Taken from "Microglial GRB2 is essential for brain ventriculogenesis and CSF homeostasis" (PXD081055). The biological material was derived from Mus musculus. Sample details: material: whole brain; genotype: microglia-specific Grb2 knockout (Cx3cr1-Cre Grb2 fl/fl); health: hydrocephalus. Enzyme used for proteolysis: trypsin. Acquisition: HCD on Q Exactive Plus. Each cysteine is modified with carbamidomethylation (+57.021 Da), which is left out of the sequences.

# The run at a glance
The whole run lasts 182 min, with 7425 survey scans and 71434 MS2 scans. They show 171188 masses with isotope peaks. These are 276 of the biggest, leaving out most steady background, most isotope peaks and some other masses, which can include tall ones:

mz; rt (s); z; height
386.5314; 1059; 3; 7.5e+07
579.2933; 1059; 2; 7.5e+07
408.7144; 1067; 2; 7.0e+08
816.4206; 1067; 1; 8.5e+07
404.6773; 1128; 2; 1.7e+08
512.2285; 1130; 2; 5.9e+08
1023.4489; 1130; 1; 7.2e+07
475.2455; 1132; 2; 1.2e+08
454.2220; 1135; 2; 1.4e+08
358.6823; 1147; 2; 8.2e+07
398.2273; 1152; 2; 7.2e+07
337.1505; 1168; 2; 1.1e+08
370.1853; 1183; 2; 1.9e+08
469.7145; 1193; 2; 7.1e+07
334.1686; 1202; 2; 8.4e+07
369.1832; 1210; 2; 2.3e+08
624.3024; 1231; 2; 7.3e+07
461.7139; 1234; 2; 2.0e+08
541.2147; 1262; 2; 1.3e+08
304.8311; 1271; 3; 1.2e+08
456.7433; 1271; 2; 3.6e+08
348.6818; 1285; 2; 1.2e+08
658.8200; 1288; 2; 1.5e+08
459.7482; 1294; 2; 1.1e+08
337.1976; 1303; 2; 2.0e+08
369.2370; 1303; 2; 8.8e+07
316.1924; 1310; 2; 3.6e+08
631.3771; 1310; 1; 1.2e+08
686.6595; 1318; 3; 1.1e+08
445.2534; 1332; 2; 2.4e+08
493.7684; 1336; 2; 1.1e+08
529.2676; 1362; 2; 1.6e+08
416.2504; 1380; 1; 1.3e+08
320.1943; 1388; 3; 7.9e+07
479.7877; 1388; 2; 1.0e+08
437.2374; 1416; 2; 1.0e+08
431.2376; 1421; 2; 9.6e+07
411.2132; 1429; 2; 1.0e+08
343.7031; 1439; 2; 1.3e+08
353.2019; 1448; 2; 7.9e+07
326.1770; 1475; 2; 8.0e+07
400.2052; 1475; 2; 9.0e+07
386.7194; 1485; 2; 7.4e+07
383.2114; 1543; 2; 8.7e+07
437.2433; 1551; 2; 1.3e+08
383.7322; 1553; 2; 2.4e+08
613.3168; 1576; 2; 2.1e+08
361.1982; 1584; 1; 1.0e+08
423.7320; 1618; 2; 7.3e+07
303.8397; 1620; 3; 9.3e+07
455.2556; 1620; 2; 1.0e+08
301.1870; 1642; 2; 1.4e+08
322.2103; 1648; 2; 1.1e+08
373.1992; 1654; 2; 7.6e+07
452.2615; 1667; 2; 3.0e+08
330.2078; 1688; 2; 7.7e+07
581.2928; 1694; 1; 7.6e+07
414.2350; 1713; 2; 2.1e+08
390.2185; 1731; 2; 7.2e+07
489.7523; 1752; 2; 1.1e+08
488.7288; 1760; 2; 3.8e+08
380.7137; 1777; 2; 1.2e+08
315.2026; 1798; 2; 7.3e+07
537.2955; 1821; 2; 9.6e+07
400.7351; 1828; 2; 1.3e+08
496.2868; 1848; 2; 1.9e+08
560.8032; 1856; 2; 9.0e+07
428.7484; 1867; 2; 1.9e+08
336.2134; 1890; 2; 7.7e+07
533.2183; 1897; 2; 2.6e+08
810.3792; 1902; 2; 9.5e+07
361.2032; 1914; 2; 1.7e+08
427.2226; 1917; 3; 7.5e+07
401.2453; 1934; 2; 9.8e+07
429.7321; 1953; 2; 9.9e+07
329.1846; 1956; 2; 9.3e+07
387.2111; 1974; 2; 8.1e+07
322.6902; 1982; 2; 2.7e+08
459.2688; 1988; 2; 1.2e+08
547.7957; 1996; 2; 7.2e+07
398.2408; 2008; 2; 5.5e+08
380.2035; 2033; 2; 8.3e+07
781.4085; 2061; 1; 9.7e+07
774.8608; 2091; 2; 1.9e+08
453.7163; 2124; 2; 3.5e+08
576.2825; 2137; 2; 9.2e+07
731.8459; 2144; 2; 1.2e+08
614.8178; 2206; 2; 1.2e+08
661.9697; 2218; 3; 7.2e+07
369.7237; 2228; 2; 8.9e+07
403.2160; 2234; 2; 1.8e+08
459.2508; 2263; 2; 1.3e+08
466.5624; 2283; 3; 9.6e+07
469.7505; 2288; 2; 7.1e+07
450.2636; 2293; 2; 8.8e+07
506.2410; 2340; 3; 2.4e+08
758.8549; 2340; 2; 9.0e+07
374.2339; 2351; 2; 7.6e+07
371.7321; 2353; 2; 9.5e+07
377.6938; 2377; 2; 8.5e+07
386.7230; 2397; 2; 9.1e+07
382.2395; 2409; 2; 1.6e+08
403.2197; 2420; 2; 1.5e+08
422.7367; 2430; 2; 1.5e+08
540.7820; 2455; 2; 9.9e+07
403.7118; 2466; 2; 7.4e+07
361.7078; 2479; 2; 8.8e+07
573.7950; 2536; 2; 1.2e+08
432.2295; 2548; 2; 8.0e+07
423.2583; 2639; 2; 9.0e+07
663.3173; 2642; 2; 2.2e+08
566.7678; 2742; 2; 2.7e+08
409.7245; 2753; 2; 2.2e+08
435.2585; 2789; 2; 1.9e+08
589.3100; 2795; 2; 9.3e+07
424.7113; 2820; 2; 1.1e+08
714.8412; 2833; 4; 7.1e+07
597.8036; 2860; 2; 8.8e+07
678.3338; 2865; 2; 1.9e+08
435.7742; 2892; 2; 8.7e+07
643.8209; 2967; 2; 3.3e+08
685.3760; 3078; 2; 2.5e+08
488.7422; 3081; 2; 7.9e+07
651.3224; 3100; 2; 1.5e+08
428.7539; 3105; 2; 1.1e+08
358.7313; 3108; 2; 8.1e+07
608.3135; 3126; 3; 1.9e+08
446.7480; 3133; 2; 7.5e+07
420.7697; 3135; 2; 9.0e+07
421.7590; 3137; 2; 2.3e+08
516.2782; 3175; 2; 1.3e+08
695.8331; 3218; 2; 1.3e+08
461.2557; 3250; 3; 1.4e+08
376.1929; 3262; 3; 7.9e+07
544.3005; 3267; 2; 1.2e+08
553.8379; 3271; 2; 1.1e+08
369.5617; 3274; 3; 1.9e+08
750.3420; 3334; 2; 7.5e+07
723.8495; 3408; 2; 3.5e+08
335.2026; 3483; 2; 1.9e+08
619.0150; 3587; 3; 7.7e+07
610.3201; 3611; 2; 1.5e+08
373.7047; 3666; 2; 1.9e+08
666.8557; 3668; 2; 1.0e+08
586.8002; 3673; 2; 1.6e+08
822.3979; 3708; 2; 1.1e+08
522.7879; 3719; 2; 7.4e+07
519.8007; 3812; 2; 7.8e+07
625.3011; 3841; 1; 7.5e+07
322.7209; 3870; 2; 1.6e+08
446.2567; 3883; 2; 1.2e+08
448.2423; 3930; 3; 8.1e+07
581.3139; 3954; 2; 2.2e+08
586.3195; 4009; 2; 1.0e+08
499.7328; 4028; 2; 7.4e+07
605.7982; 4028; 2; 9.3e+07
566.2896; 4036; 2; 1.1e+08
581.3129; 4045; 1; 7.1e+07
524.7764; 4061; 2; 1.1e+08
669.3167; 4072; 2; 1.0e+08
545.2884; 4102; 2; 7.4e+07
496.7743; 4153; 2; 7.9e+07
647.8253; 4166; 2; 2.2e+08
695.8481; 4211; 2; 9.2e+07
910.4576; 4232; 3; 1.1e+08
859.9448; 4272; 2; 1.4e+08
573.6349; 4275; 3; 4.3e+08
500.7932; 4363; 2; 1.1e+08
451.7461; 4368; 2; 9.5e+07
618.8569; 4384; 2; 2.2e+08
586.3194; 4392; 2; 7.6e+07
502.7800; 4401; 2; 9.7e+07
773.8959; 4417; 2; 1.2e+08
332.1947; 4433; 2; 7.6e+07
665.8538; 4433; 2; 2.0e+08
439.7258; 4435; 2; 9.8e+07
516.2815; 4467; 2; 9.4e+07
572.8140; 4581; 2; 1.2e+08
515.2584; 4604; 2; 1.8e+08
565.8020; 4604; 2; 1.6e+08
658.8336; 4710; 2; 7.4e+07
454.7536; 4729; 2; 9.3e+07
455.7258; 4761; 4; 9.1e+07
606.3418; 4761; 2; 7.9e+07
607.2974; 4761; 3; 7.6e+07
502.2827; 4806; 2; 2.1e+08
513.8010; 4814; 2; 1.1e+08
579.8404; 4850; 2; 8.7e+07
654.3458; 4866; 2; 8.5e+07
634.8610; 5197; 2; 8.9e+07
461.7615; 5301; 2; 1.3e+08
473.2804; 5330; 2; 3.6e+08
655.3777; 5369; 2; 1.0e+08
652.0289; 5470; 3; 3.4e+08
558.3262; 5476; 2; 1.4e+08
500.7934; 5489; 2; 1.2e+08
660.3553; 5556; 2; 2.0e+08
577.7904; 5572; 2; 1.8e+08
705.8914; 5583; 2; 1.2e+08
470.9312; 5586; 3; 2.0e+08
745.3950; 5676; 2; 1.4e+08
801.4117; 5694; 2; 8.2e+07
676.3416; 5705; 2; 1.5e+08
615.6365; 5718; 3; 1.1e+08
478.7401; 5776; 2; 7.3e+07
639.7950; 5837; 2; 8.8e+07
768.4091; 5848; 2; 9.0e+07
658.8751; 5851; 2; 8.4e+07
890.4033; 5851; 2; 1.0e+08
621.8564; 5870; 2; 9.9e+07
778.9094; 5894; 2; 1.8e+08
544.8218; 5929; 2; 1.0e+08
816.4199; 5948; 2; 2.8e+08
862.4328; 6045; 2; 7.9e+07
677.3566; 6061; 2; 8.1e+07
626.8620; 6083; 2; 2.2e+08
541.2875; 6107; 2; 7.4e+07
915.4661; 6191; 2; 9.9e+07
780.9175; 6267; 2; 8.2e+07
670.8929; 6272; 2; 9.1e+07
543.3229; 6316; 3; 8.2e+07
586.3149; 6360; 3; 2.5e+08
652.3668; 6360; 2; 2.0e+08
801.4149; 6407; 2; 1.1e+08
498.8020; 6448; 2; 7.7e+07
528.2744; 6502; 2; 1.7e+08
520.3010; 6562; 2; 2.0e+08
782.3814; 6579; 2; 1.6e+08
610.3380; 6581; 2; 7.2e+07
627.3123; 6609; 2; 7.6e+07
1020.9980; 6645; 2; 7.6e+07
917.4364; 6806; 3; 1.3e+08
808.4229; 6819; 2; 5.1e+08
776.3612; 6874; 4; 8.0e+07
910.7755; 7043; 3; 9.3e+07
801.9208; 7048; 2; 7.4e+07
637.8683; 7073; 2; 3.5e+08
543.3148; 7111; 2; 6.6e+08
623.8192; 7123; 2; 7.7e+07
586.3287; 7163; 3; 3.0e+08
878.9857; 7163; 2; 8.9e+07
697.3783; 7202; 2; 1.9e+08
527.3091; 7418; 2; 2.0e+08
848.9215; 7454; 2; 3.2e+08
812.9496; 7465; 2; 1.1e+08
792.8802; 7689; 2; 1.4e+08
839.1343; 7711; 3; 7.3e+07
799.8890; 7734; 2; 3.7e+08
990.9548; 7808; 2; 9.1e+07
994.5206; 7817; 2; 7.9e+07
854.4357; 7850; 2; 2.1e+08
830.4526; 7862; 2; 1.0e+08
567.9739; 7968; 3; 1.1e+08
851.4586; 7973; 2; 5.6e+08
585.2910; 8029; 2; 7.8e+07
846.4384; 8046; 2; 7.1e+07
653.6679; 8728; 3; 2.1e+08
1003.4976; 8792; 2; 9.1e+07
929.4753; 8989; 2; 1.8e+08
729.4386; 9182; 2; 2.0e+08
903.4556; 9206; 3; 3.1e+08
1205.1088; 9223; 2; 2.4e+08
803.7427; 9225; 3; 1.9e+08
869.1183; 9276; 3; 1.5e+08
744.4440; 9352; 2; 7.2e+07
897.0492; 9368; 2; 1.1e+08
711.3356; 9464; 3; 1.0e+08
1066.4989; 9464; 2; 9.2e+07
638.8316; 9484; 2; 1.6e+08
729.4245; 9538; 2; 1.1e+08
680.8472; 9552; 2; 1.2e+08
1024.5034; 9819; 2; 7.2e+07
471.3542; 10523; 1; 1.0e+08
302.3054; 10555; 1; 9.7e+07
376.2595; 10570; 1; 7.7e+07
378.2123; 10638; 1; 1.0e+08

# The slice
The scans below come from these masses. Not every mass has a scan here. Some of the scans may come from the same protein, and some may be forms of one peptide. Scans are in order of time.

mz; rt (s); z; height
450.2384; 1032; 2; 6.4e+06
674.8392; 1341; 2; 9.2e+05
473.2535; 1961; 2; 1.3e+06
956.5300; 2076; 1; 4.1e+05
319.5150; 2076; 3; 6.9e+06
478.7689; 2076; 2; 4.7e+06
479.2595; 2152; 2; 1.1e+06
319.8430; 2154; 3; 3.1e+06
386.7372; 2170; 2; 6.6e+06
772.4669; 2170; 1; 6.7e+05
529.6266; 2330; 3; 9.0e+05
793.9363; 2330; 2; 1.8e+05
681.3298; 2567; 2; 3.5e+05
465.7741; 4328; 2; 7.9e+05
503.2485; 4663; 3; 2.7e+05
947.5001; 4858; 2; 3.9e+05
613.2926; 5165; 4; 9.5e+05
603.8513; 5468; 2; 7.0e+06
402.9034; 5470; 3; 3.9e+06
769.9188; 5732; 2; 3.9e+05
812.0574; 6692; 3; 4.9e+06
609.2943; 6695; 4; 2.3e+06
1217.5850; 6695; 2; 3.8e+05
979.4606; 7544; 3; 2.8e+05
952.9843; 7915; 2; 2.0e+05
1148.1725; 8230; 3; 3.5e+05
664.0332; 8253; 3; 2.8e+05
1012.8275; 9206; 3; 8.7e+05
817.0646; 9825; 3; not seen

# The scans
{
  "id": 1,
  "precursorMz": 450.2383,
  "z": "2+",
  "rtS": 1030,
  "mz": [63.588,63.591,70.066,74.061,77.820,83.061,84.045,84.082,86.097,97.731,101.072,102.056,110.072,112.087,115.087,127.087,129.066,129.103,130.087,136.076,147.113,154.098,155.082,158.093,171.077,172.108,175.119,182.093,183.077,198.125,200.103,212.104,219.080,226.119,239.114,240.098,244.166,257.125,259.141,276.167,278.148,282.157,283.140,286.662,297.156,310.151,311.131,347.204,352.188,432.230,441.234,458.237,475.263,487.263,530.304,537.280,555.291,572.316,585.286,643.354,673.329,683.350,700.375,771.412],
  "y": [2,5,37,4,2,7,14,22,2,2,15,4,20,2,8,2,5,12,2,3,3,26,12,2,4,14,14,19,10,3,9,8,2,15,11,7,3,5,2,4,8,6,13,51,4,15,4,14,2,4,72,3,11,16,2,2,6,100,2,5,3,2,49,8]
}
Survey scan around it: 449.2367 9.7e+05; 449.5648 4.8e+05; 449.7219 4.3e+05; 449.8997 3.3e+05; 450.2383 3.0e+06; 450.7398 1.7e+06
Matched peaks:
175.119	y1 +R
276.167	y2 +T
347.204	y3 +A
475.263	y4 +Q
572.316	y5 +P
286.662	y5^2
643.354	y6 +A
700.375	y7 +G
771.412	y8 +A
200.103	b2 +QA
257.125	b3 +G
158.093	y1-NH3
259.141	y2-NH3
458.237	y4-NH3
555.291	y5-NH3
278.148	y5-NH3^2
683.350	y7-NH3
182.093	b2-H2O
183.077	b2-NH3
239.114	b3-H2O
240.098	b3-NH3
310.151	b4-H2O
101.072	a1
172.108	a2
441.234	precursor-H2O^2
129.066	int AG
198.125	int PQ-CO
226.119	int PQ
297.156	int APQ
70.066	imm(P)
74.061	imm(T)
84.045	imm(Q-NH3)
112.087	imm(R-NH3)
Ranked matches:
  QAGAPQATR | confident, 99%
From: Synapsin-1 (Syn1, O88935)

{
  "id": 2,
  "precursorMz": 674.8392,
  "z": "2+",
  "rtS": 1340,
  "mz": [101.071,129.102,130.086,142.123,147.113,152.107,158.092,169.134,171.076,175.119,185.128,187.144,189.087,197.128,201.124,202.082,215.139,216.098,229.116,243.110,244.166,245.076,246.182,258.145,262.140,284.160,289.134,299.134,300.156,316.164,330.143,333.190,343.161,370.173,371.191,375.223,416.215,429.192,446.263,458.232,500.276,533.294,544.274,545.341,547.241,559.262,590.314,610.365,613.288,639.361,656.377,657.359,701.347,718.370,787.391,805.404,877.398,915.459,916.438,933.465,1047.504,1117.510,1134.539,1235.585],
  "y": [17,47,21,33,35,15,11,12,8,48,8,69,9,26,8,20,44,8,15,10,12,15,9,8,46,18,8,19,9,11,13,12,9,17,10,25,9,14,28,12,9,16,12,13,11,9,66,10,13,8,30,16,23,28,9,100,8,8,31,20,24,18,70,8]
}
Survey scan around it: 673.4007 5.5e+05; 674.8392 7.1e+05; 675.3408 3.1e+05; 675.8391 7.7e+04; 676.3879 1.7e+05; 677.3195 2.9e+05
Matched peaks:
147.113	y1 +K
262.140	y2 +D
375.223	y3 +L
446.263	y4 +A
533.294	y5 +S
590.314	y6 +G
718.370	y7 +Q
805.404	y8 +S
933.465	y9 +Q
1047.504	y10 +N
1134.539	y11 +S
1235.585	y12 +T
215.139	b2 +LT
416.215	b4 +SN
544.274	b5 +Q
129.102	y1-H2O
130.086	y1-NH3
701.347	y7-NH3
787.391	y8-H2O
915.459	y9-H2O
916.438	y9-NH3
458.232	y9-H2O^2
1117.510	y11-NH3
559.262	y11-NH3^2
197.128	b2-H2O
284.160	b3-H2O
613.288	b6-H2O
187.144	a2
171.076	int TS-H2O
185.128	int AL
189.087	int TS
201.124	int LD-CO
202.082	int SN
216.098	int QS
229.116	int LD
243.110	int NQ
300.156	int ALD
330.143	int SNQ
101.071	imm(Q)
Ranked matches:
  LTSNQSQGSALDK | confident, 99%
From: Kinesin-like protein KIF21B (Kif21b, Q9QXL1)

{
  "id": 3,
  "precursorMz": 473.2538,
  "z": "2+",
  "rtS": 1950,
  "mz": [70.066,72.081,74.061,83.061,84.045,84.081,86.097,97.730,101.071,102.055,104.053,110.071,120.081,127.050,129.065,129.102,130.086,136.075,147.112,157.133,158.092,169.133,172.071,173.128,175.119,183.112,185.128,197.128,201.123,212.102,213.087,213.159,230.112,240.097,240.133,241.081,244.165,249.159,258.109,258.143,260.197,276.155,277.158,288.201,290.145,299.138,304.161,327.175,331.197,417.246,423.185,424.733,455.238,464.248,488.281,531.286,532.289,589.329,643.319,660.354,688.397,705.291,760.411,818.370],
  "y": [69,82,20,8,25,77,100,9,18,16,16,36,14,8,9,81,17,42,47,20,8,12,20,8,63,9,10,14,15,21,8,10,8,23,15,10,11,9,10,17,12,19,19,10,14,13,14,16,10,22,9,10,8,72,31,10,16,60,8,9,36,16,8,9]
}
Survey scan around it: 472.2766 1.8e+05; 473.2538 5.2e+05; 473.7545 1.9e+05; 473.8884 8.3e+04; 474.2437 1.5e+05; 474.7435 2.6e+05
Matched peaks:
175.119	y1 +R
304.161	y2 +E
417.246	y3 +L
488.281	y4 +A
589.329	y5 +T
688.397	y6 +V
258.109	b2 +QE
158.092	y1-NH3
240.097	b2-H2O
241.081	b2-NH3
101.071	a1
230.112	a2
464.248	precursor-H2O^2
72.081	imm(V)
74.061	imm(T)
84.045	imm(E-H2O)
86.097	imm(L/I)
102.055	imm(E)
Ranked matches:
  QEVTALER | confident, 99%
From: Protein FAM114A2 (Fam114a2, Q8VE88)

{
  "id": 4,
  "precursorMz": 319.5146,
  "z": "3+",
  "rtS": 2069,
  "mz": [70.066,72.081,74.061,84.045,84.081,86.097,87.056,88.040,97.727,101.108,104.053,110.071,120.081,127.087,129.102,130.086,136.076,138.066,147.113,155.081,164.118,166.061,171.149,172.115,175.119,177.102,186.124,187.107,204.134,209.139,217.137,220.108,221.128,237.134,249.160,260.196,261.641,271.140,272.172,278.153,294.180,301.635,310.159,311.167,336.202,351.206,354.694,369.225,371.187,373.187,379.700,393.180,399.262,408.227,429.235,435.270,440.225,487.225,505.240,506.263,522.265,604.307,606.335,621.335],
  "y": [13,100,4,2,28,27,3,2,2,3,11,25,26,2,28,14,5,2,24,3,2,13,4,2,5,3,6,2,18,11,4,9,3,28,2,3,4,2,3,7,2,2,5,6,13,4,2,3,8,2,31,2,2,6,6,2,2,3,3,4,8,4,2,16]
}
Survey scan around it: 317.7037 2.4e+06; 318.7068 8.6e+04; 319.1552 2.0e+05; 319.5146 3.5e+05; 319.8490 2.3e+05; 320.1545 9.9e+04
Matched peaks:
147.113	y1 +K
74.061	y1^2
204.134	y2 +G
408.227	y4 +GF
522.265	y5 +N
621.335	y6 +V
311.167	y6^2
379.700	y7^2 +H
429.235	y8^2 +V
336.202	b3 +VVH
435.270	b4 +V
606.335	b6 +NG
129.102	y1-H2O
130.086	y1-NH3
186.124	y2-H2O
187.107	y2-NH3
505.240	y5-NH3
604.307	y6-NH3
371.187	y7-NH3^2
171.149	a2
209.139	int VH-CO
237.134	int VH
271.140	int VNG
72.081	imm(V)
84.081	imm(K-NH3)
87.056	imm(N)
101.108	imm(K)
110.071	imm(H)
120.081	imm(F)
Ranked matches:
  VVHVNGFGK | confident, 99%
From: Dihydrolipoyl dehydrogenase, mitochondrial (Dld, O08749)

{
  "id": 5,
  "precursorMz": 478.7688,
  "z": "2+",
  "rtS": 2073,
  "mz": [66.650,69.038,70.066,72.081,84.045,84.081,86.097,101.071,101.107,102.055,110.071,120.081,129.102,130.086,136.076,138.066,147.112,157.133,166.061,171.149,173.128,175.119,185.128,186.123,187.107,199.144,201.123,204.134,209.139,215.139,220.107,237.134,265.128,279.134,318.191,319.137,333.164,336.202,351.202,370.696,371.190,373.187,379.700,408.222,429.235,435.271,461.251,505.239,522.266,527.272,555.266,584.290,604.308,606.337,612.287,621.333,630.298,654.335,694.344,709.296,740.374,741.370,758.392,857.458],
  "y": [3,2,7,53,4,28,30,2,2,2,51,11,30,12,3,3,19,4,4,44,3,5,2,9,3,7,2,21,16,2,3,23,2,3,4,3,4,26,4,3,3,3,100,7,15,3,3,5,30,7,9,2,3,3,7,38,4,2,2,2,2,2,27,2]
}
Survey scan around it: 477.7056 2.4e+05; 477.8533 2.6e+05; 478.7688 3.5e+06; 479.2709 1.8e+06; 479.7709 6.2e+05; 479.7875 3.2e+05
The same neutral mass as scan 4, in a different charge state and at about the same time. The peaks in common include scan 4's b6, y1, y2, y4, y5, y6, y7^2 and y8^2.
Matched peaks:
147.112	y1 +K
204.134	y2 +G
351.202	y3 +F
408.222	y4 +G
522.266	y5 +N
621.333	y6 +V
758.392	y7 +H
379.700	y7^2
857.458	y8 +V
429.235	y8^2
199.144	b2 +VV
336.202	b3 +H
435.271	b4 +V
606.337	b6 +NG
129.102	y1-H2O
130.086	y1-NH3
186.123	y2-H2O
187.107	y2-NH3
505.239	y5-NH3
604.308	y6-NH3
741.370	y7-NH3
371.190	y7-NH3^2
318.191	b3-H2O
171.149	a2
209.139	int VH-CO
237.134	int VH
319.137	int NGF
72.081	imm(V)
84.081	imm(K-NH3)
101.107	imm(K)
110.071	imm(H)
120.081	imm(F)
Ranked matches:
  VVHVNGFGK | confident, 99%
From: Dihydrolipoyl dehydrogenase, mitochondrial (Dld, O08749)

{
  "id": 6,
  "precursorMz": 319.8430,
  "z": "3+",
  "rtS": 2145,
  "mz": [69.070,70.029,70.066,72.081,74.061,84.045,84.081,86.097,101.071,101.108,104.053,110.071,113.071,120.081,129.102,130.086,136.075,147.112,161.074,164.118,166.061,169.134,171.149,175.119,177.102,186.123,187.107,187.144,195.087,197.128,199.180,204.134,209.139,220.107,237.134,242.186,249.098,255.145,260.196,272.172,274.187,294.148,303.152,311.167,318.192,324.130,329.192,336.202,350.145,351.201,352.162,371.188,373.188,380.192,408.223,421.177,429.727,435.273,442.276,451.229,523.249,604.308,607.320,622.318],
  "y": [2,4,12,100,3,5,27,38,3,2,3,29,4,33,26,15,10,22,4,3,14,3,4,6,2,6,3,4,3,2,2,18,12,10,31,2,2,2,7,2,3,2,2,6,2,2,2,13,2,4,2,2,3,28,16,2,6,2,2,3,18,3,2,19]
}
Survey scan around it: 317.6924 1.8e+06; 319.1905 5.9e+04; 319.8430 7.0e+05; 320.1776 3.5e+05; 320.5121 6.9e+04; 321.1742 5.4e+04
Relative to scan 5, this peptide measures about 0.98 Da heavier. Recurring here: scan 5's b3, b4, y1, y2, y3 and y4. Moved by the same mass, divided by the ion's charge: that scan's b6 to 607.320, y5 to 523.249, y6 to 622.318, y7^2 to 380.192, y8^2 to 429.727.
Matched peaks:
147.112	y1 +K
74.061	y1^2
204.134	y2 +G
351.201	y3 +F
408.223	y4 +G
523.249	y5 +N(+0.98)
622.318	y6 +V
380.192	y7^2 +H
429.727	y8^2 +V
336.202	b3 +VVH
435.273	b4 +V
607.320	b6 +N(+0.98)G
129.102	y1-H2O
130.086	y1-NH3
186.123	y2-H2O
187.107	y2-NH3
303.152	y6-NH3^2
318.192	b3-H2O
171.149	a2
209.139	int VH-CO
237.134	int VH
352.162	int HVN(+0.98)
451.229	int VHVN(+0.98)
72.081	imm(V)
84.081	imm(K-NH3)
101.108	imm(K)
110.071	imm(H)
120.081	imm(F)
Ranked matches:
  VVHVN(+0.98)GFGK | confident, 99%
From: Dihydrolipoyl dehydrogenase, mitochondrial (Dld, O08749)

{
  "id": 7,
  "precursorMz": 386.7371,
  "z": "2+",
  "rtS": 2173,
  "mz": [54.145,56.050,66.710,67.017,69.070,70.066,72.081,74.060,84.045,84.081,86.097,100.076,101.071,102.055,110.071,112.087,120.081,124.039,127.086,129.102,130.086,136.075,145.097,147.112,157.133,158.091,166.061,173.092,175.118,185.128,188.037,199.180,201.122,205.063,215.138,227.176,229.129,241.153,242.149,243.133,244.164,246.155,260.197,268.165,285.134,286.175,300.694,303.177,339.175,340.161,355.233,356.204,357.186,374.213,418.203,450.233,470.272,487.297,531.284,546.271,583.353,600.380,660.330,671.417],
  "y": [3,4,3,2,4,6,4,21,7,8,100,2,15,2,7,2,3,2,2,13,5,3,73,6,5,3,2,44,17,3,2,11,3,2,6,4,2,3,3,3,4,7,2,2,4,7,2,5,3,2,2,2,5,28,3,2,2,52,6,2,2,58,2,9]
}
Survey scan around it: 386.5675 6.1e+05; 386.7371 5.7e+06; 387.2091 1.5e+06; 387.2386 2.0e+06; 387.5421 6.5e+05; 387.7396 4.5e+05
Matched peaks:
175.118	y1 +R
246.155	y2 +A
374.213	y3 +Q
487.297	y4 +L
600.380	y5 +L
300.694	y5^2
671.417	y6 +A
173.092	b2 +TA
286.175	b3 +L
158.091	y1-NH3
229.129	y2-NH3
356.204	y3-H2O
357.186	y3-NH3
470.272	y4-NH3
583.353	y5-NH3
268.165	b3-H2O
74.060	a1
145.097	a2
157.133	int AL-CO
185.128	int AL
199.180	int LL-CO
227.176	int LL
242.149	int LQ
355.233	int LLQ
84.045	imm(Q-NH3)
86.097	imm(L/I)
101.071	imm(Q)
112.087	imm(R-NH3)
Ranked matches:
  TALLQAR | fairly confident, 90%

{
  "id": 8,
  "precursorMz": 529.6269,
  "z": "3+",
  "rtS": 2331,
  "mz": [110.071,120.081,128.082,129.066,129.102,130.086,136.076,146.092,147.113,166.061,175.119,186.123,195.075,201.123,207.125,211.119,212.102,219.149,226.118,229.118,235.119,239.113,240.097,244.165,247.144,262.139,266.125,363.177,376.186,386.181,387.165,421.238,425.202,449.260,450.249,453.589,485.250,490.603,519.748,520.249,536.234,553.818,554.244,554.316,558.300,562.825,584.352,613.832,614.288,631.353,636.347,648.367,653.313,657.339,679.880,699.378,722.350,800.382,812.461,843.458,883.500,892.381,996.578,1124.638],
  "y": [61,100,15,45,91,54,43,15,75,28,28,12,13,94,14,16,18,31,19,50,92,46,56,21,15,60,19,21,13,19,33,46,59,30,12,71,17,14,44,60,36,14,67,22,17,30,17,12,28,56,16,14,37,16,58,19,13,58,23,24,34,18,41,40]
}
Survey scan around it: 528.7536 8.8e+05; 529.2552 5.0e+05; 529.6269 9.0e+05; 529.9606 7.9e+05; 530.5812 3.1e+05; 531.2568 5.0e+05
Matched peaks:
147.113	y1 +K
244.165	y2 +P
584.352	y5 +RPS
699.378	y6 +D
812.461	y7 +I
883.500	y8 +A
996.578	y9 +L
1124.638	y10 +Q
562.825	y10^2
631.353	y11^2 +H
421.238	y11^3
679.880	y12^2 +P
453.589	y12^3
229.118	b2 +VE
129.102	y1-H2O
130.086	y1-NH3
553.818	y10-H2O^2
554.316	y10-NH3^2
201.123	a2
363.177	int PHQ
110.071	imm(H)
Ranked matches:
  VEPHQLAIDRPSPK | confident, 99%
From: Alpha-tubulin N-acetyltransferase 1 (Atat1, Q8K341)
Apparently also in the isolation window: QQFVEYDK/2 at m/z 528.75, with y2 262.139, y3 425.202, y4 554.244, y5 653.313, y6 800.382

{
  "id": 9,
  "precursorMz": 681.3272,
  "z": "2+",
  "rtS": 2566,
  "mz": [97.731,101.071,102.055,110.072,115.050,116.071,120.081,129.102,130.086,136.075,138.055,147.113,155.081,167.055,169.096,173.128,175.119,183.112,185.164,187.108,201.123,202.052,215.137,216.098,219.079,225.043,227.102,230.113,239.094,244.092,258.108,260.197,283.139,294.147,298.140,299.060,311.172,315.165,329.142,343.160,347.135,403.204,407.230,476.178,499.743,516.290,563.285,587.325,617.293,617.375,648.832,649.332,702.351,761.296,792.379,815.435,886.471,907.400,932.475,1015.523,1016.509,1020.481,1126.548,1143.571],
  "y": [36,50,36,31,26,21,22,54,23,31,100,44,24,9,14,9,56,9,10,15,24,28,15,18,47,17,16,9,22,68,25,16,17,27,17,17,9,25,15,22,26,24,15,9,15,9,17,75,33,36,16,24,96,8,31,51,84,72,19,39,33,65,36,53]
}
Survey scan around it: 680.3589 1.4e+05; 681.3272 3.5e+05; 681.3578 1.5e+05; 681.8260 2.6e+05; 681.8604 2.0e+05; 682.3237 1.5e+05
Matched peaks:
175.119	y1 +R
403.204	y3 +NN
516.290	y4 +I
587.325	y5 +A
702.351	y6 +D
815.435	y7 +I
886.471	y8 +A
1015.523	y9 +E
1143.571	y10 +Q
219.079	b2 +AM(+15.99)
347.135	b3 +Q
476.178	b4 +E
499.743	y9-NH3^2
1126.548	y10-NH3
563.285	y10-H2O^2
155.081	b2-CH4SO
283.139	b3-CH4SO
649.332	precursor-CH4SO^2
329.142	int QEA
101.071	imm(Q)
102.055	imm(E)
Ranked matches:
  AM(+15.99)QEAIDAINNR | confident, 99%
From: Kinesin-like protein KIF21B (Kif21b, Q9QXL1)

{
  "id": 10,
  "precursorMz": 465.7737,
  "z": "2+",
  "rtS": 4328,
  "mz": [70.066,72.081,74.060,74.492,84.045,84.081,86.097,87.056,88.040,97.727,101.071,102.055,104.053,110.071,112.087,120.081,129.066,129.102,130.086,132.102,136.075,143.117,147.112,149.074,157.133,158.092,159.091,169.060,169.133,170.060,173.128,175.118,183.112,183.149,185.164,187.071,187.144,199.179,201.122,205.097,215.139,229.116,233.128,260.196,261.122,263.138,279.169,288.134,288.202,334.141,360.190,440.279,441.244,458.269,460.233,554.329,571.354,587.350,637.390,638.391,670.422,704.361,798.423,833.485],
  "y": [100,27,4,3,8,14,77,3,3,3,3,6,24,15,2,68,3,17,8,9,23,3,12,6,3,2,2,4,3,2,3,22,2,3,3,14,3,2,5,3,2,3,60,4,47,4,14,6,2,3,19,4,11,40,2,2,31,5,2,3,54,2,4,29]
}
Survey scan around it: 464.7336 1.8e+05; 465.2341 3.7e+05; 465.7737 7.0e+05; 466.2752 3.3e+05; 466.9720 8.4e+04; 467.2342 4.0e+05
Matched peaks:
175.118	y1 +R
458.269	y4 +PSV
571.354	y5 +L
670.422	y6 +V
833.485	y7 +Y
261.122	b2 +PY
360.190	b3 +V
158.092	y1-NH3
441.244	y4-NH3
554.329	y5-NH3
233.128	a2
263.138	int YV
70.066	imm(P)
72.081	imm(V)
86.097	imm(L/I)
112.087	imm(R-NH3)
136.075	imm(Y)
Ranked matches:
  PYVLPSVR | fairly confident, 85%
  M(+15.99)LVIDPVK | doubtful, 10%

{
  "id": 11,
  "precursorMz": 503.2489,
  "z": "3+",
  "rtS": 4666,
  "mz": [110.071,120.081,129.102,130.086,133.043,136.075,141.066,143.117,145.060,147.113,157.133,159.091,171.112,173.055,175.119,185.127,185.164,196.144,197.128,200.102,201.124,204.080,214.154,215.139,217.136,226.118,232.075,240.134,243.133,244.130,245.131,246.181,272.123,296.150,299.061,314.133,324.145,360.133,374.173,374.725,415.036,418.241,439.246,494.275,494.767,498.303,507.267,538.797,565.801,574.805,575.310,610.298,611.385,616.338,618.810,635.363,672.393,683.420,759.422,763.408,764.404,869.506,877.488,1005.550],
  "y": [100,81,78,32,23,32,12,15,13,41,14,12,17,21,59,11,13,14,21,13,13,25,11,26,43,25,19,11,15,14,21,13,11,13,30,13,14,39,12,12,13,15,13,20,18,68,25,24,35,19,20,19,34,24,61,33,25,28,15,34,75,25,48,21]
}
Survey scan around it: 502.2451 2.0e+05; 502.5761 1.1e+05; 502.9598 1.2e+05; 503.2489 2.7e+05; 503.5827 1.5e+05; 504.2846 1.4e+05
Matched peaks:
175.119	y1 +R
507.267	y4 +NFA
635.363	y5 +K
764.404	y6 +E
877.488	y7 +I
439.246	y7^2
1005.550	y8 +Q
538.797	y9^2 +A
618.810	y10^2 +C
173.055	b2 +DG
272.123	b3 +V
494.275	y8-H2O^2
494.767	y8-NH3^2
610.298	y10-NH3^2
145.060	a2
244.130	a3
360.133	int CAQ
120.081	imm(F)
133.043	imm(C(cam))
Ranked matches:
  DGVCAQIEKNFAR | confident, 99%
From: CaM kinase-like vesicle-associated protein (Camkv, Q3UHL1)

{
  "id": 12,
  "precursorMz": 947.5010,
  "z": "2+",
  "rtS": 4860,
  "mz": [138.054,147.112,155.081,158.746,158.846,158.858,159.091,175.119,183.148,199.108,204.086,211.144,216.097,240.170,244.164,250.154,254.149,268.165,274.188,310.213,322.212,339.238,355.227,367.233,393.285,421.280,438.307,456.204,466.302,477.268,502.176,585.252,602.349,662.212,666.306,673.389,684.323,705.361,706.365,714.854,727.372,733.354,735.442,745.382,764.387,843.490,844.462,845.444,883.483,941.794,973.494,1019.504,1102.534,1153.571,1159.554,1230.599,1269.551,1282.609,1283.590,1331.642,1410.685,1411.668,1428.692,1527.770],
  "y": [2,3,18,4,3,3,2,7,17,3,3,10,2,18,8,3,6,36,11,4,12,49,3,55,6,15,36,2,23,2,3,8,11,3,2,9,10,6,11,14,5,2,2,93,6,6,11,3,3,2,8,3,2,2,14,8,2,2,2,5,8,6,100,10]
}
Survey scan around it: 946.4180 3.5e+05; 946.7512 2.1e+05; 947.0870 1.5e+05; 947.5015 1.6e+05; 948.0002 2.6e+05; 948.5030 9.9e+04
Matched peaks:
147.112	y1 +K
477.268	y5
745.382	y8 +PGN
844.462	y9 +V
973.494	y10 +E
1102.534	y11 +E
1159.554	y12 +G
1230.599	y13 +A
1331.642	y14 +T
1428.692	y15 +P
714.854	y15^2
1527.770	y16 +V
764.387	y16^2
155.081	b2 +GP
268.165	b3 +I
367.233	b4 +V
466.302	b5 +V
735.442	b8 +PTA
727.372	y8-H2O
1410.685	y15-H2O
1411.668	y15-NH3
250.154	b3-H2O
240.170	a3
339.238	a4
438.307	a5
183.148	int PI-CO
199.108	int PT
211.144	int PI
254.149	int VPG
310.213	int PIV
585.252	int PTAGEE
Ranked matches:
  GPIVVPTAGEEVPGNSGSVK | confident, 99%
From: Cytosolic carboxypeptidase 1 (Agtpbp1, Q641K1)

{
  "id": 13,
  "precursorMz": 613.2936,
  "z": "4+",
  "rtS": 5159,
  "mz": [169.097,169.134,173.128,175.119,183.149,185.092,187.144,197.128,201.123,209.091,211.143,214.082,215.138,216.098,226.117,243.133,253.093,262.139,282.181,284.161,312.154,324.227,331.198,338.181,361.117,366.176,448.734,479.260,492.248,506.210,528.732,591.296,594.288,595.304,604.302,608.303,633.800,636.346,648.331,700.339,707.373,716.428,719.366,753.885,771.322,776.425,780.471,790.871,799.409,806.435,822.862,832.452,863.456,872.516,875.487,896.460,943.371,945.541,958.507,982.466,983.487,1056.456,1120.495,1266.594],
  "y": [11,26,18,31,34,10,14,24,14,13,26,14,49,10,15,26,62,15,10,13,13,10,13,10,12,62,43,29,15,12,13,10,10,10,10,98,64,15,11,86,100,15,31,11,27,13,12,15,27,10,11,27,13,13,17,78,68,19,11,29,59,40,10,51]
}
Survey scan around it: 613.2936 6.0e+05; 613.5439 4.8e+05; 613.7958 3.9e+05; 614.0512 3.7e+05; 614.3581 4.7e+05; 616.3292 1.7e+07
Matched peaks:
262.139	y2 +DK
506.210	y4 +DE
771.322	y6 +HQ
943.371	y8 +GD
1056.456	y9 +I
528.732	y9^2
1266.594	y11 +PL
633.800	y11^2
822.862	y15^2
253.093	b2 +DH
366.176	b3 +I
479.260	b4 +I
608.303	b5 +E
707.373	b6 +V
806.435	b7 +V
863.456	b8 +G
338.181	a3
183.149	int PL-CO
211.143	int PL
215.138	int IE-CO
243.133	int IE
324.227	int PLI
Ranked matches:
  DHIIEVVGSSM(+15.99)PLIGDHQDEDK | confident, 99%
From: Synapsin-1 (Syn1, O88935)

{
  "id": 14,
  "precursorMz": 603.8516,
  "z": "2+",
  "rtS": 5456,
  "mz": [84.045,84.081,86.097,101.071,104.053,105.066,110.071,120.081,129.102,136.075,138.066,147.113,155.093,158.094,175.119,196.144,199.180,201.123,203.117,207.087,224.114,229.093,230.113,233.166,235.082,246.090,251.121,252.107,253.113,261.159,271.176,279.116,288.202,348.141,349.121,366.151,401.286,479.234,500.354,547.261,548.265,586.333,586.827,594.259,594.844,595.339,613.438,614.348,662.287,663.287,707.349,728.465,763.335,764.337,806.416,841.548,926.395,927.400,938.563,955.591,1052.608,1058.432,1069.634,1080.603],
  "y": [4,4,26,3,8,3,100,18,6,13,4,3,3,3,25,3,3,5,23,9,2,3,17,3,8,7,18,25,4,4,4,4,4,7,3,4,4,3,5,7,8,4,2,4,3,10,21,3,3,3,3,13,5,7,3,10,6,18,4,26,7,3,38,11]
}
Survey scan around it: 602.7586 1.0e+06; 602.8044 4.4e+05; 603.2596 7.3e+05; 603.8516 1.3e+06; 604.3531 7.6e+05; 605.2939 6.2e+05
Matched peaks:
175.119	y1 +R
288.202	y2 +I
401.286	y3 +I
500.354	y4 +V
613.438	y5 +L
728.465	y6 +D
841.548	y7 +L
955.591	y8 +N
1069.634	y9 +N
252.107	b2 +HN
366.151	b3 +N
479.234	b4 +L
594.259	b5 +D
707.349	b6 +L
806.416	b7 +V
158.094	y1-NH3
271.176	y2-NH3
938.563	y8-NH3
1052.608	y9-NH3
235.082	b2-NH3
348.141	b3-H2O
349.121	b3-NH3
224.114	a2
594.844	precursor-H2O^2
595.339	precursor-NH3^2
229.093	int NN
86.097	imm(L/I)
110.071	imm(H)
Ranked matches:
  HNNLDLVIIR | confident, 99%
From: Isocitrate dehydrogenase [NAD] subunit, mitochondrial (Idh3b, Q91VA7)
Apparently also in the isolation window: FMYTDWADR/2 at m/z 602.76, with b2 279.116, y4 547.261, y5 662.287, y6 763.335, y7 926.395

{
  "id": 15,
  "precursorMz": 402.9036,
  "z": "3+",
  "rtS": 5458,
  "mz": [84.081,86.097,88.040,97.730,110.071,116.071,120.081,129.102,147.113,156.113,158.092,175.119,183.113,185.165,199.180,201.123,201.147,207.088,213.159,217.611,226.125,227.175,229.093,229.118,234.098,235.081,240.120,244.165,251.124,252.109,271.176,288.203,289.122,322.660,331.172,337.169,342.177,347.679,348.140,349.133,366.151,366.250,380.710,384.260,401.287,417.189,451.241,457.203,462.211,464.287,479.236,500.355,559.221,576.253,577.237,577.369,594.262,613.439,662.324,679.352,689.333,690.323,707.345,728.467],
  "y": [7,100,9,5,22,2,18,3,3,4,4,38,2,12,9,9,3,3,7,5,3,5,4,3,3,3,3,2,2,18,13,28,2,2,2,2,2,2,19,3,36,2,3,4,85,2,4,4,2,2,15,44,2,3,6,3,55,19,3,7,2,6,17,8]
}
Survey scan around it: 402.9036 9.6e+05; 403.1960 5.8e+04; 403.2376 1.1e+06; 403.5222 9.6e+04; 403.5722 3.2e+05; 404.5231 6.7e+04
Same neutral mass as scan 14, at another charge and at about the same time. Recurring here: scan 14's b5, b6, y1, y2, y3, y4, y5 and y6.
Matched peaks:
175.119	y1 +R
288.203	y2 +I
401.287	y3 +I
201.147	y3^2
500.355	y4 +V
613.439	y5 +L
728.467	y6 +D
252.109	b2 +HN
366.151	b3 +N
479.236	b4 +L
240.120	b4^2
594.262	b5 +D
707.345	b6 +L
158.092	y1-NH3
271.176	y2-NH3
384.260	y3-NH3
234.098	b2-H2O
235.081	b2-NH3
348.140	b3-H2O
462.211	b4-NH3
576.253	b5-H2O
577.237	b5-NH3
289.122	b5-NH3^2
689.333	b6-H2O
690.323	b6-NH3
451.241	a4
679.352	a6
185.165	int LV-CO
199.180	int II-CO
201.123	int LD-CO
213.159	int LV
227.175	int II
229.093	int NN
229.118	int LD
342.177	int NNL
457.203	int NNLD
86.097	imm(L/I)
88.040	imm(D)
110.071	imm(H)
Ranked matches:
  HNNLDLVIIR | confident, 99%
From: Isocitrate dehydrogenase [NAD] subunit, mitochondrial (Idh3b, Q91VA7)

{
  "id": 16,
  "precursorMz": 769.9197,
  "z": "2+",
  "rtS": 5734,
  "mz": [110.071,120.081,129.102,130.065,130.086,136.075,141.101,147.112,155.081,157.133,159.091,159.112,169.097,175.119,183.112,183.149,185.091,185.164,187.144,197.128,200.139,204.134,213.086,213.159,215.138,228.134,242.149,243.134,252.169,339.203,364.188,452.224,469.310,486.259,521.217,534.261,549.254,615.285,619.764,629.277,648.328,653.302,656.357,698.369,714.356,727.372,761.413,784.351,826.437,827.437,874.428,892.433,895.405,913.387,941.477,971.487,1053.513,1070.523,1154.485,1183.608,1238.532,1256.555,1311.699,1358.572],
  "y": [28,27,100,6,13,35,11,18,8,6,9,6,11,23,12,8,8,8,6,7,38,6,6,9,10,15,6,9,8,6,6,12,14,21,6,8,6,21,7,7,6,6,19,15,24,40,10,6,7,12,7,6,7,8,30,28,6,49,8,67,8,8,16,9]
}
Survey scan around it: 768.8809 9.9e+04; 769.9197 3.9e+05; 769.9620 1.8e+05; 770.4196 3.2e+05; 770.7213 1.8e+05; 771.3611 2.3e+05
Matched peaks:
175.119	y1 +R
452.224	y3 +YN
615.285	y4 +Y
714.356	y5 +V
827.437	y6 +L
941.477	y7 +N
1070.523	y8 +E
1183.608	y9 +L
1311.699	y10 +K
656.357	y10^2
228.134	b2 +NL
469.310	b4 +KL
339.203	b3-NH3
200.139	a2
761.413	precursor-NH3^2
185.164	int LV-CO
213.159	int LV
215.138	int LE-CO
243.134	int LE
136.075	imm(Y)
Ranked matches:
  NLKLENLVYYNR | confident, 99%
From: CaM kinase-like vesicle-associated protein (Camkv, Q3UHL1)

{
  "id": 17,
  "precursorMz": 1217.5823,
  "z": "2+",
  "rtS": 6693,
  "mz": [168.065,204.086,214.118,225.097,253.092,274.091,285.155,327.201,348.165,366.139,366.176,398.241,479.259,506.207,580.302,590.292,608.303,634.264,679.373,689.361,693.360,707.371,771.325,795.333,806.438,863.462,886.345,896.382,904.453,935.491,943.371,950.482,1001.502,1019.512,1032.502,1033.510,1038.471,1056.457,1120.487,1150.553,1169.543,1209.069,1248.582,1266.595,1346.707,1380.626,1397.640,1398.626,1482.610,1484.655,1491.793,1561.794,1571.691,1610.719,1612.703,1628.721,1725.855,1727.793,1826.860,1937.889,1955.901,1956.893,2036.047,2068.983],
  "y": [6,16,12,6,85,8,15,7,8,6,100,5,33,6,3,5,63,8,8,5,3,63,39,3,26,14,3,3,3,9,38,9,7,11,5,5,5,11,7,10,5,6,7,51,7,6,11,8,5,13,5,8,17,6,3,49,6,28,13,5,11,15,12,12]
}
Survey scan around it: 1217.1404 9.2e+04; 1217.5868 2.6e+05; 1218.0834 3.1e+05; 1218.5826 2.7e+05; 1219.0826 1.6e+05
Compared with scan 13, this peptide measures about 16.00 Da lighter. The peaks in common include scan 13's b6, b7, b8, y4, y6, y8, y9 and y11.
Matched peaks:
506.207	y4
634.264	y5 +Q
771.325	y6 +H
886.345	y7 +D
943.371	y8 +G
1056.457	y9 +I
1169.543	y10 +L
1266.595	y11 +P
1397.640	y12 +M
1484.655	y13 +S
1571.691	y14 +S
1628.721	y15 +G
1727.793	y16 +V
1826.860	y17 +V
1955.901	y18 +E
2068.983	y19 +I
253.092	b2 +DH
366.176	b3 +I
479.259	b4 +I
608.303	b5 +E
707.371	b6 +V
806.438	b7 +V
863.462	b8 +G
950.482	b9 +S
1491.793	b14
1248.582	y11-H2O
1380.626	y12-NH3
1610.719	y15-H2O
1937.889	y18-H2O
348.165	b3-H2O
590.292	b5-H2O
689.361	b6-H2O
1019.512	b10-H2O
1150.553	b11-H2O
225.097	a2
679.373	a6
1209.069	precursor-NH3^2
1956.893	y18 iso1
Ranked matches:
  DHIIEVVGSSMPLIGDHQDEDK | confident, 99%
From: Synapsin-1 (Syn1, O88935)

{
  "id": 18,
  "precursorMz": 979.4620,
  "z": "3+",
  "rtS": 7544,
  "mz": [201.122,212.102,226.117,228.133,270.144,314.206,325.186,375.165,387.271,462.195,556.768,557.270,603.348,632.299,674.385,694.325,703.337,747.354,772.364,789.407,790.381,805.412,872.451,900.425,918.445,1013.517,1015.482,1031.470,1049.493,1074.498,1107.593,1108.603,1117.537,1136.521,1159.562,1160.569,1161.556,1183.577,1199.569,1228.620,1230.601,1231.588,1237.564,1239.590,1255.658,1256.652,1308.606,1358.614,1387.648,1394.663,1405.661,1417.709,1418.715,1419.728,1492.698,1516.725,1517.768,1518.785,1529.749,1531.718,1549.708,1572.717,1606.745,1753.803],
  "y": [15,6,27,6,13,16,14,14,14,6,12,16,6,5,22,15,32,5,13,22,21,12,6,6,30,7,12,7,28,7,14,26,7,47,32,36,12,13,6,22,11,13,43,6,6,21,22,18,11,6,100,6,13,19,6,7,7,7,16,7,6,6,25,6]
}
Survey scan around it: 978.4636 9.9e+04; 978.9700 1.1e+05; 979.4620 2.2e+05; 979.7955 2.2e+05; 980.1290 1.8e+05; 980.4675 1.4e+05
Matched peaks:
387.271	y3 +VIR
603.348	y5 +SE
674.385	y6 +A
789.407	y7 +D
918.445	y8 +E
1049.493	y9 +M
1136.521	y10 +S
1237.564	y11 +T
1308.606	y12 +A
1405.661	y13 +P
1492.698	y14 +S
1549.708	y15 +G
1606.745	y16 +G
1753.803	y17 +F
1117.537	y23^2
212.102	b2 +NP
375.165	b3 +Y
462.195	b4 +S
632.299	b6 +LG
703.337	b7 +A
790.381	b8 +S
1015.482	b11 +PAG
1183.577	b13 +PA
1387.648	b15 +FG
1531.718	b17 +GS
900.425	y8-H2O
1031.470	y9-H2O
694.325	y13-H2O^2
557.270	b5-H2O
772.364	b8-H2O
201.122	int SL
226.117	int PAG
270.144	int PAT
Ranked matches:
  NPYSLGASPAGPAFGGSPATSMEDASEVIR | confident, 98%
From: Kinesin-like protein KIF21B (Kif21b, Q9QXL1)

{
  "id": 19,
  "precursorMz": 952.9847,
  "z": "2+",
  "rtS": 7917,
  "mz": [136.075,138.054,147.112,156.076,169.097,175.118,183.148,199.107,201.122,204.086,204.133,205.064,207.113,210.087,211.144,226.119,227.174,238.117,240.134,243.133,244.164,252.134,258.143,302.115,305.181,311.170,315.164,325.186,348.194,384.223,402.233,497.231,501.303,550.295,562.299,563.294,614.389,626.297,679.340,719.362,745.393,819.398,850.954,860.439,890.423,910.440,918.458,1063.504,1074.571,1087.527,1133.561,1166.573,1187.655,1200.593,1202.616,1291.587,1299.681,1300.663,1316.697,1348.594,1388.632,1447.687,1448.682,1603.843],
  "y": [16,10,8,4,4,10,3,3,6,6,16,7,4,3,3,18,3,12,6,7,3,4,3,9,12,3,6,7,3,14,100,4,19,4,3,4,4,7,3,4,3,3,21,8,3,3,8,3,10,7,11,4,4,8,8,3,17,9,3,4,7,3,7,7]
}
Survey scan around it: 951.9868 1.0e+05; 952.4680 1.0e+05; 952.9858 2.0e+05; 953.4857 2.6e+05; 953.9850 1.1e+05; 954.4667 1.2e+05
Matched peaks:
147.112	y1 +K
204.133	y2 +G
305.181	y3 +T
402.233	y4 +P
501.303	y5 +V
614.389	y6 +I
1603.843	y15
850.954	y16^2 +P
205.064	b2 +M(+15.99)G
302.115	b3 +P
626.297	b7
1291.587	b12
384.223	y4-H2O
745.393	y14-NH3^2
238.117	b3-CH4SO
562.299	b7-CH4SO
819.398	b9-CH4SO
199.107	int PT
252.134	int GPP
325.186	int PGGL
550.295	int PPGGLQ
Ranked matches:
  M(+15.99)GPPGGLQEFNFIVPTGK | confident, 99%
From: Far upstream element-binding protein 1 (Fubp1, Q91WJ8)

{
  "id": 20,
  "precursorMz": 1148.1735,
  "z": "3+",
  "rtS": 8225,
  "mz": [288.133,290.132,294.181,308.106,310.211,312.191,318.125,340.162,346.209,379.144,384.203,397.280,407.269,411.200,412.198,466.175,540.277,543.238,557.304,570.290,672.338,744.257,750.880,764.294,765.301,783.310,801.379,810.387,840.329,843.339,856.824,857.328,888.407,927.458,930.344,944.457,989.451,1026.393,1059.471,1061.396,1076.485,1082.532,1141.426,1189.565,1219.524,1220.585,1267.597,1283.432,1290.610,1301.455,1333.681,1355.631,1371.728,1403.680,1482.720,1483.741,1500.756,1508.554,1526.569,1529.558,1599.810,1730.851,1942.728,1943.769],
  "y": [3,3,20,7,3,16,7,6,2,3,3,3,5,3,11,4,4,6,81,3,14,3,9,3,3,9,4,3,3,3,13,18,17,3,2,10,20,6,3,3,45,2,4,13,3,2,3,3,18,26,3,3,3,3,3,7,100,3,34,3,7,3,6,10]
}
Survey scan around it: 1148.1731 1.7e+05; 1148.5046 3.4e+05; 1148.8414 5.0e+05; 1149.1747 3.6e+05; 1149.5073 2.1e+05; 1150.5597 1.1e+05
Matched peaks:
346.209	y3 +QAK
557.304	y5 +PN
672.338	y6 +D
801.379	y7 +E
888.407	y8 +S
989.451	y9 +T
1076.485	y10 +S
1189.565	y11 +I
1290.610	y12 +T
1500.756	y14 +PI
750.880	y14^2
1599.810	y15 +V
1730.851	y16 +M
308.106	b2 +FC
379.144	b3 +A
466.175	b4 +S
783.310	b7 +GPY
840.329	b8 +G
1026.393	b10 +GE
1141.426	b11 +D
1301.455	b12 +C
1526.569	b14 +PQ
540.277	y5-NH3
1059.471	y10-NH3
1483.741	y14-NH3
765.301	b7-H2O
1283.432	b12-H2O
1508.554	b14-H2O
290.132	int WM-CO
294.181	int PIT-H2O
310.211	int VPI
312.191	int PIT
318.125	int WM
340.162	int PNQ
411.200	int PNQA
412.198	int PQW
543.238	int PQWM
Ranked matches:
  FCASGPYGGEDCPQWMVPITISTSEDPNQAK | confident, 99%
From: Puromycin-sensitive aminopeptidase (Npepps, Q11011)

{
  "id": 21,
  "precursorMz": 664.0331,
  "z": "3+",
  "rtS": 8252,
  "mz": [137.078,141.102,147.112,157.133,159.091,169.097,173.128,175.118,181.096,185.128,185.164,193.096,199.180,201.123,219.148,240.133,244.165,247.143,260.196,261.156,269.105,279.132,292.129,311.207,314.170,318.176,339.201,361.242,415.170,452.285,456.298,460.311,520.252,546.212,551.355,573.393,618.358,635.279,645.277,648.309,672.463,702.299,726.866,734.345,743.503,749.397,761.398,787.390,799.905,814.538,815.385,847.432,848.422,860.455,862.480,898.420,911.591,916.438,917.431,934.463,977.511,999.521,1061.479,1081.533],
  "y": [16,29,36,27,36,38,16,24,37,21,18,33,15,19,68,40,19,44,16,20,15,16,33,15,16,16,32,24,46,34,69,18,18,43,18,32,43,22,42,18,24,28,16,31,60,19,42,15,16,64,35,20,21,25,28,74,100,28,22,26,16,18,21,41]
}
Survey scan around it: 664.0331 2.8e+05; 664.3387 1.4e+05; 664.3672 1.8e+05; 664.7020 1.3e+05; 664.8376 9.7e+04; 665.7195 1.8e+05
Matched peaks:
147.112	y1 +K
260.196	y2 +L
361.242	y3 +T
460.311	y4 +V
573.393	y5 +I
672.463	y6 +V
743.503	y7 +A
814.538	y8 +A
911.591	y9 +P
456.298	y9^2
415.170	b3 +NYH
546.212	b4 +M
645.277	b5 +V
702.299	b6 +G
815.385	b7 +L
916.438	b8 +T
898.420	b8-H2O
1061.479	b9-H2O
787.390	a7
240.133	int PAA
339.201	int PAAV
452.285	int PAAVI
551.355	int PAAVIV
Ranked matches:
  NYHMVGLTYPAAVIVTLK | confident, 99%
From: Dual specificity calcium/calmodulin-dependent 3',5'-cyclic nucleotide phosphodiesterase 1A (Pde1a, Q61481)
Apparently also in the isolation window: GYMDLMPFINK/2 at m/z 664.82, with y2 261.156, y5 618.358, y6 749.397, y7 862.480, y8 977.511

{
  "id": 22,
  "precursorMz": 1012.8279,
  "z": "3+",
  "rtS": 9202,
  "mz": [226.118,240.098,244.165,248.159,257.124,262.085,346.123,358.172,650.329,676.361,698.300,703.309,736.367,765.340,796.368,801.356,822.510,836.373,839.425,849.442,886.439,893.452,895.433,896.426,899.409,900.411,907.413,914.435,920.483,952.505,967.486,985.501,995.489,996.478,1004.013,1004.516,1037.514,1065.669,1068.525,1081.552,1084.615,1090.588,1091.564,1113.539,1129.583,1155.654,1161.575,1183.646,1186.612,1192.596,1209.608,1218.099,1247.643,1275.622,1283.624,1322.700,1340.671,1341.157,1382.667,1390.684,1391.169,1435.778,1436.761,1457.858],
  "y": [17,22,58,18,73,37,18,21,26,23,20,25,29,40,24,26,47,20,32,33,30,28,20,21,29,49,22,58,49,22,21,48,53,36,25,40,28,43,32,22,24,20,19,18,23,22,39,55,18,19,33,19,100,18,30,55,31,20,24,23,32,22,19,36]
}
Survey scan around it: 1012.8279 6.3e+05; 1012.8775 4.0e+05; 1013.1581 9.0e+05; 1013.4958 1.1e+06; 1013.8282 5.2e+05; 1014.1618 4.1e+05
Matched peaks:
248.159	y2 +TK
796.368	y6
895.433	y7 +V
1037.514	y9 +AA
1247.643	y11 +PI
839.425	y16^2
1004.013	y19^2 +SLE
1068.525	y20^2 +E
1161.575	y21^2 +W
1218.099	y22^2 +L
1275.622	y23^2 +D
1390.684	y25^2 +TE
257.124	b3 +NAA
358.172	b4 +T
1183.646	y11-CH4SO
995.489	y19-NH3^2
1209.608	y22-NH3^2
240.098	b3-NH3
698.300	b7-NH3
346.123	int TED
1004.516	y19^2 iso1
Ranked matches:
  NAATEDLWESLESASGKPIAAVM(+15.99)NTWTK | fairly confident, 90%
From: Puromycin-sensitive aminopeptidase (Npepps, Q11011)

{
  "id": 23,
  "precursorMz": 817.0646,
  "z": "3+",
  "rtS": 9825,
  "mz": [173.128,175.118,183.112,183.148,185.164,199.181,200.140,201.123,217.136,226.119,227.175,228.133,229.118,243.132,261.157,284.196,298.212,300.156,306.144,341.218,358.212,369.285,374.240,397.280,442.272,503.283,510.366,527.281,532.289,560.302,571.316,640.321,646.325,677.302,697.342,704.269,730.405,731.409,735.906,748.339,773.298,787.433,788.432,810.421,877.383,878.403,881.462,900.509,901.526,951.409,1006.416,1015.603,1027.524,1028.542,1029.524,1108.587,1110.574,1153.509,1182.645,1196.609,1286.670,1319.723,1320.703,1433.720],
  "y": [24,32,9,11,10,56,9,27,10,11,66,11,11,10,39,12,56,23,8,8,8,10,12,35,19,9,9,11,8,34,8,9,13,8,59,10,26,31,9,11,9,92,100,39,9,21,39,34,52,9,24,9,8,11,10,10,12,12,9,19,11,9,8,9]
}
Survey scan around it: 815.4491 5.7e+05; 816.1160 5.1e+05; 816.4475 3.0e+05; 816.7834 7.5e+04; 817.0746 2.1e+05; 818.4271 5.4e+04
Matched peaks: no ion series assigned
Ranked matches: no confident match

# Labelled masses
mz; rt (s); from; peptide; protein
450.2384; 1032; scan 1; QAGAPQATR; Syn1
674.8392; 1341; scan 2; LTSNQSQGSALDK; Kif21b
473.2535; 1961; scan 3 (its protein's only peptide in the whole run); QEVTALER; Fam114a2 (rests on one peptide)
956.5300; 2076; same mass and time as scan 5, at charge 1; VVHVNGFGK; Dld
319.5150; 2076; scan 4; VVHVNGFGK; Dld
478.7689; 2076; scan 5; VVHVNGFGK; Dld
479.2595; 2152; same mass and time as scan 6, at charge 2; VVHVN(+0.98)GFGK; Dld
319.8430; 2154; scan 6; VVHVN(+0.98)GFGK; Dld
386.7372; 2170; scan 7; TALLQAR; -
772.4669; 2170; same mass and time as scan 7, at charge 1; TALLQAR; -
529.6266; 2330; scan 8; VEPHQLAIDRPSPK; Atat1
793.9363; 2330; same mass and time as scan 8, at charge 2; VEPHQLAIDRPSPK; Atat1
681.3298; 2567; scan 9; AM(+15.99)QEAIDAINNR; Kif21b
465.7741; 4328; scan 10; PYVLPSVR; -
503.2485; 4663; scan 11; DGVCAQIEKNFAR; Camkv
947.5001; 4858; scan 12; GPIVVPTAGEEVPGNSGSVK; Agtpbp1
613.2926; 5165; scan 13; DHIIEVVGSSM(+15.99)PLIGDHQDEDK; Syn1
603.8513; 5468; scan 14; HNNLDLVIIR; Idh3b
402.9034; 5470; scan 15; HNNLDLVIIR; Idh3b
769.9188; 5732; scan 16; NLKLENLVYYNR; Camkv
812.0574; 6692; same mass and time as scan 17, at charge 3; DHIIEVVGSSMPLIGDHQDEDK; Syn1
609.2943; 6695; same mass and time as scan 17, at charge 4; DHIIEVVGSSMPLIGDHQDEDK; Syn1
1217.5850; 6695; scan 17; DHIIEVVGSSMPLIGDHQDEDK; Syn1
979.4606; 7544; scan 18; NPYSLGASPAGPAFGGSPATSMEDASEVIR; Kif21b
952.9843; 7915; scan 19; M(+15.99)GPPGGLQEFNFIVPTGK; Fubp1
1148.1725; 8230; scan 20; FCASGPYGGEDCPQWMVPITISTSEDPNQAK; Npepps
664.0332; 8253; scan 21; NYHMVGLTYPAAVIVTLK; Pde1a
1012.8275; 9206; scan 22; NAATEDLWESLESASGKPIAAVM(+15.99)NTWTK; Npepps
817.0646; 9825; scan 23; unassigned; -

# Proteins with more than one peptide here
- Scans 1, 13 and 17: 2 peptides of Synapsin-1 (Syn1, O88935). These scans cover residues 382-403 and 557-565 of its 706 residues.
- Scans 2, 9 and 18: 3 peptides of Kinesin-like protein KIF21B (Kif21b, Q9QXL1). These scans cover residues 441-452, 514-543 and 1258-1270 of its 1668 residues.
- Scans 11 and 16: 2 peptides of CaM kinase-like vesicle-associated protein (Camkv, Q3UHL1). These scans cover residues 145-156 and 298-310 of its 512 residues.
- Scans 20 and 22: 2 peptides of Puromycin-sensitive aminopeptidase (Npepps, Q11011). These scans cover residues 473-500 and 527-557 of its 920 residues.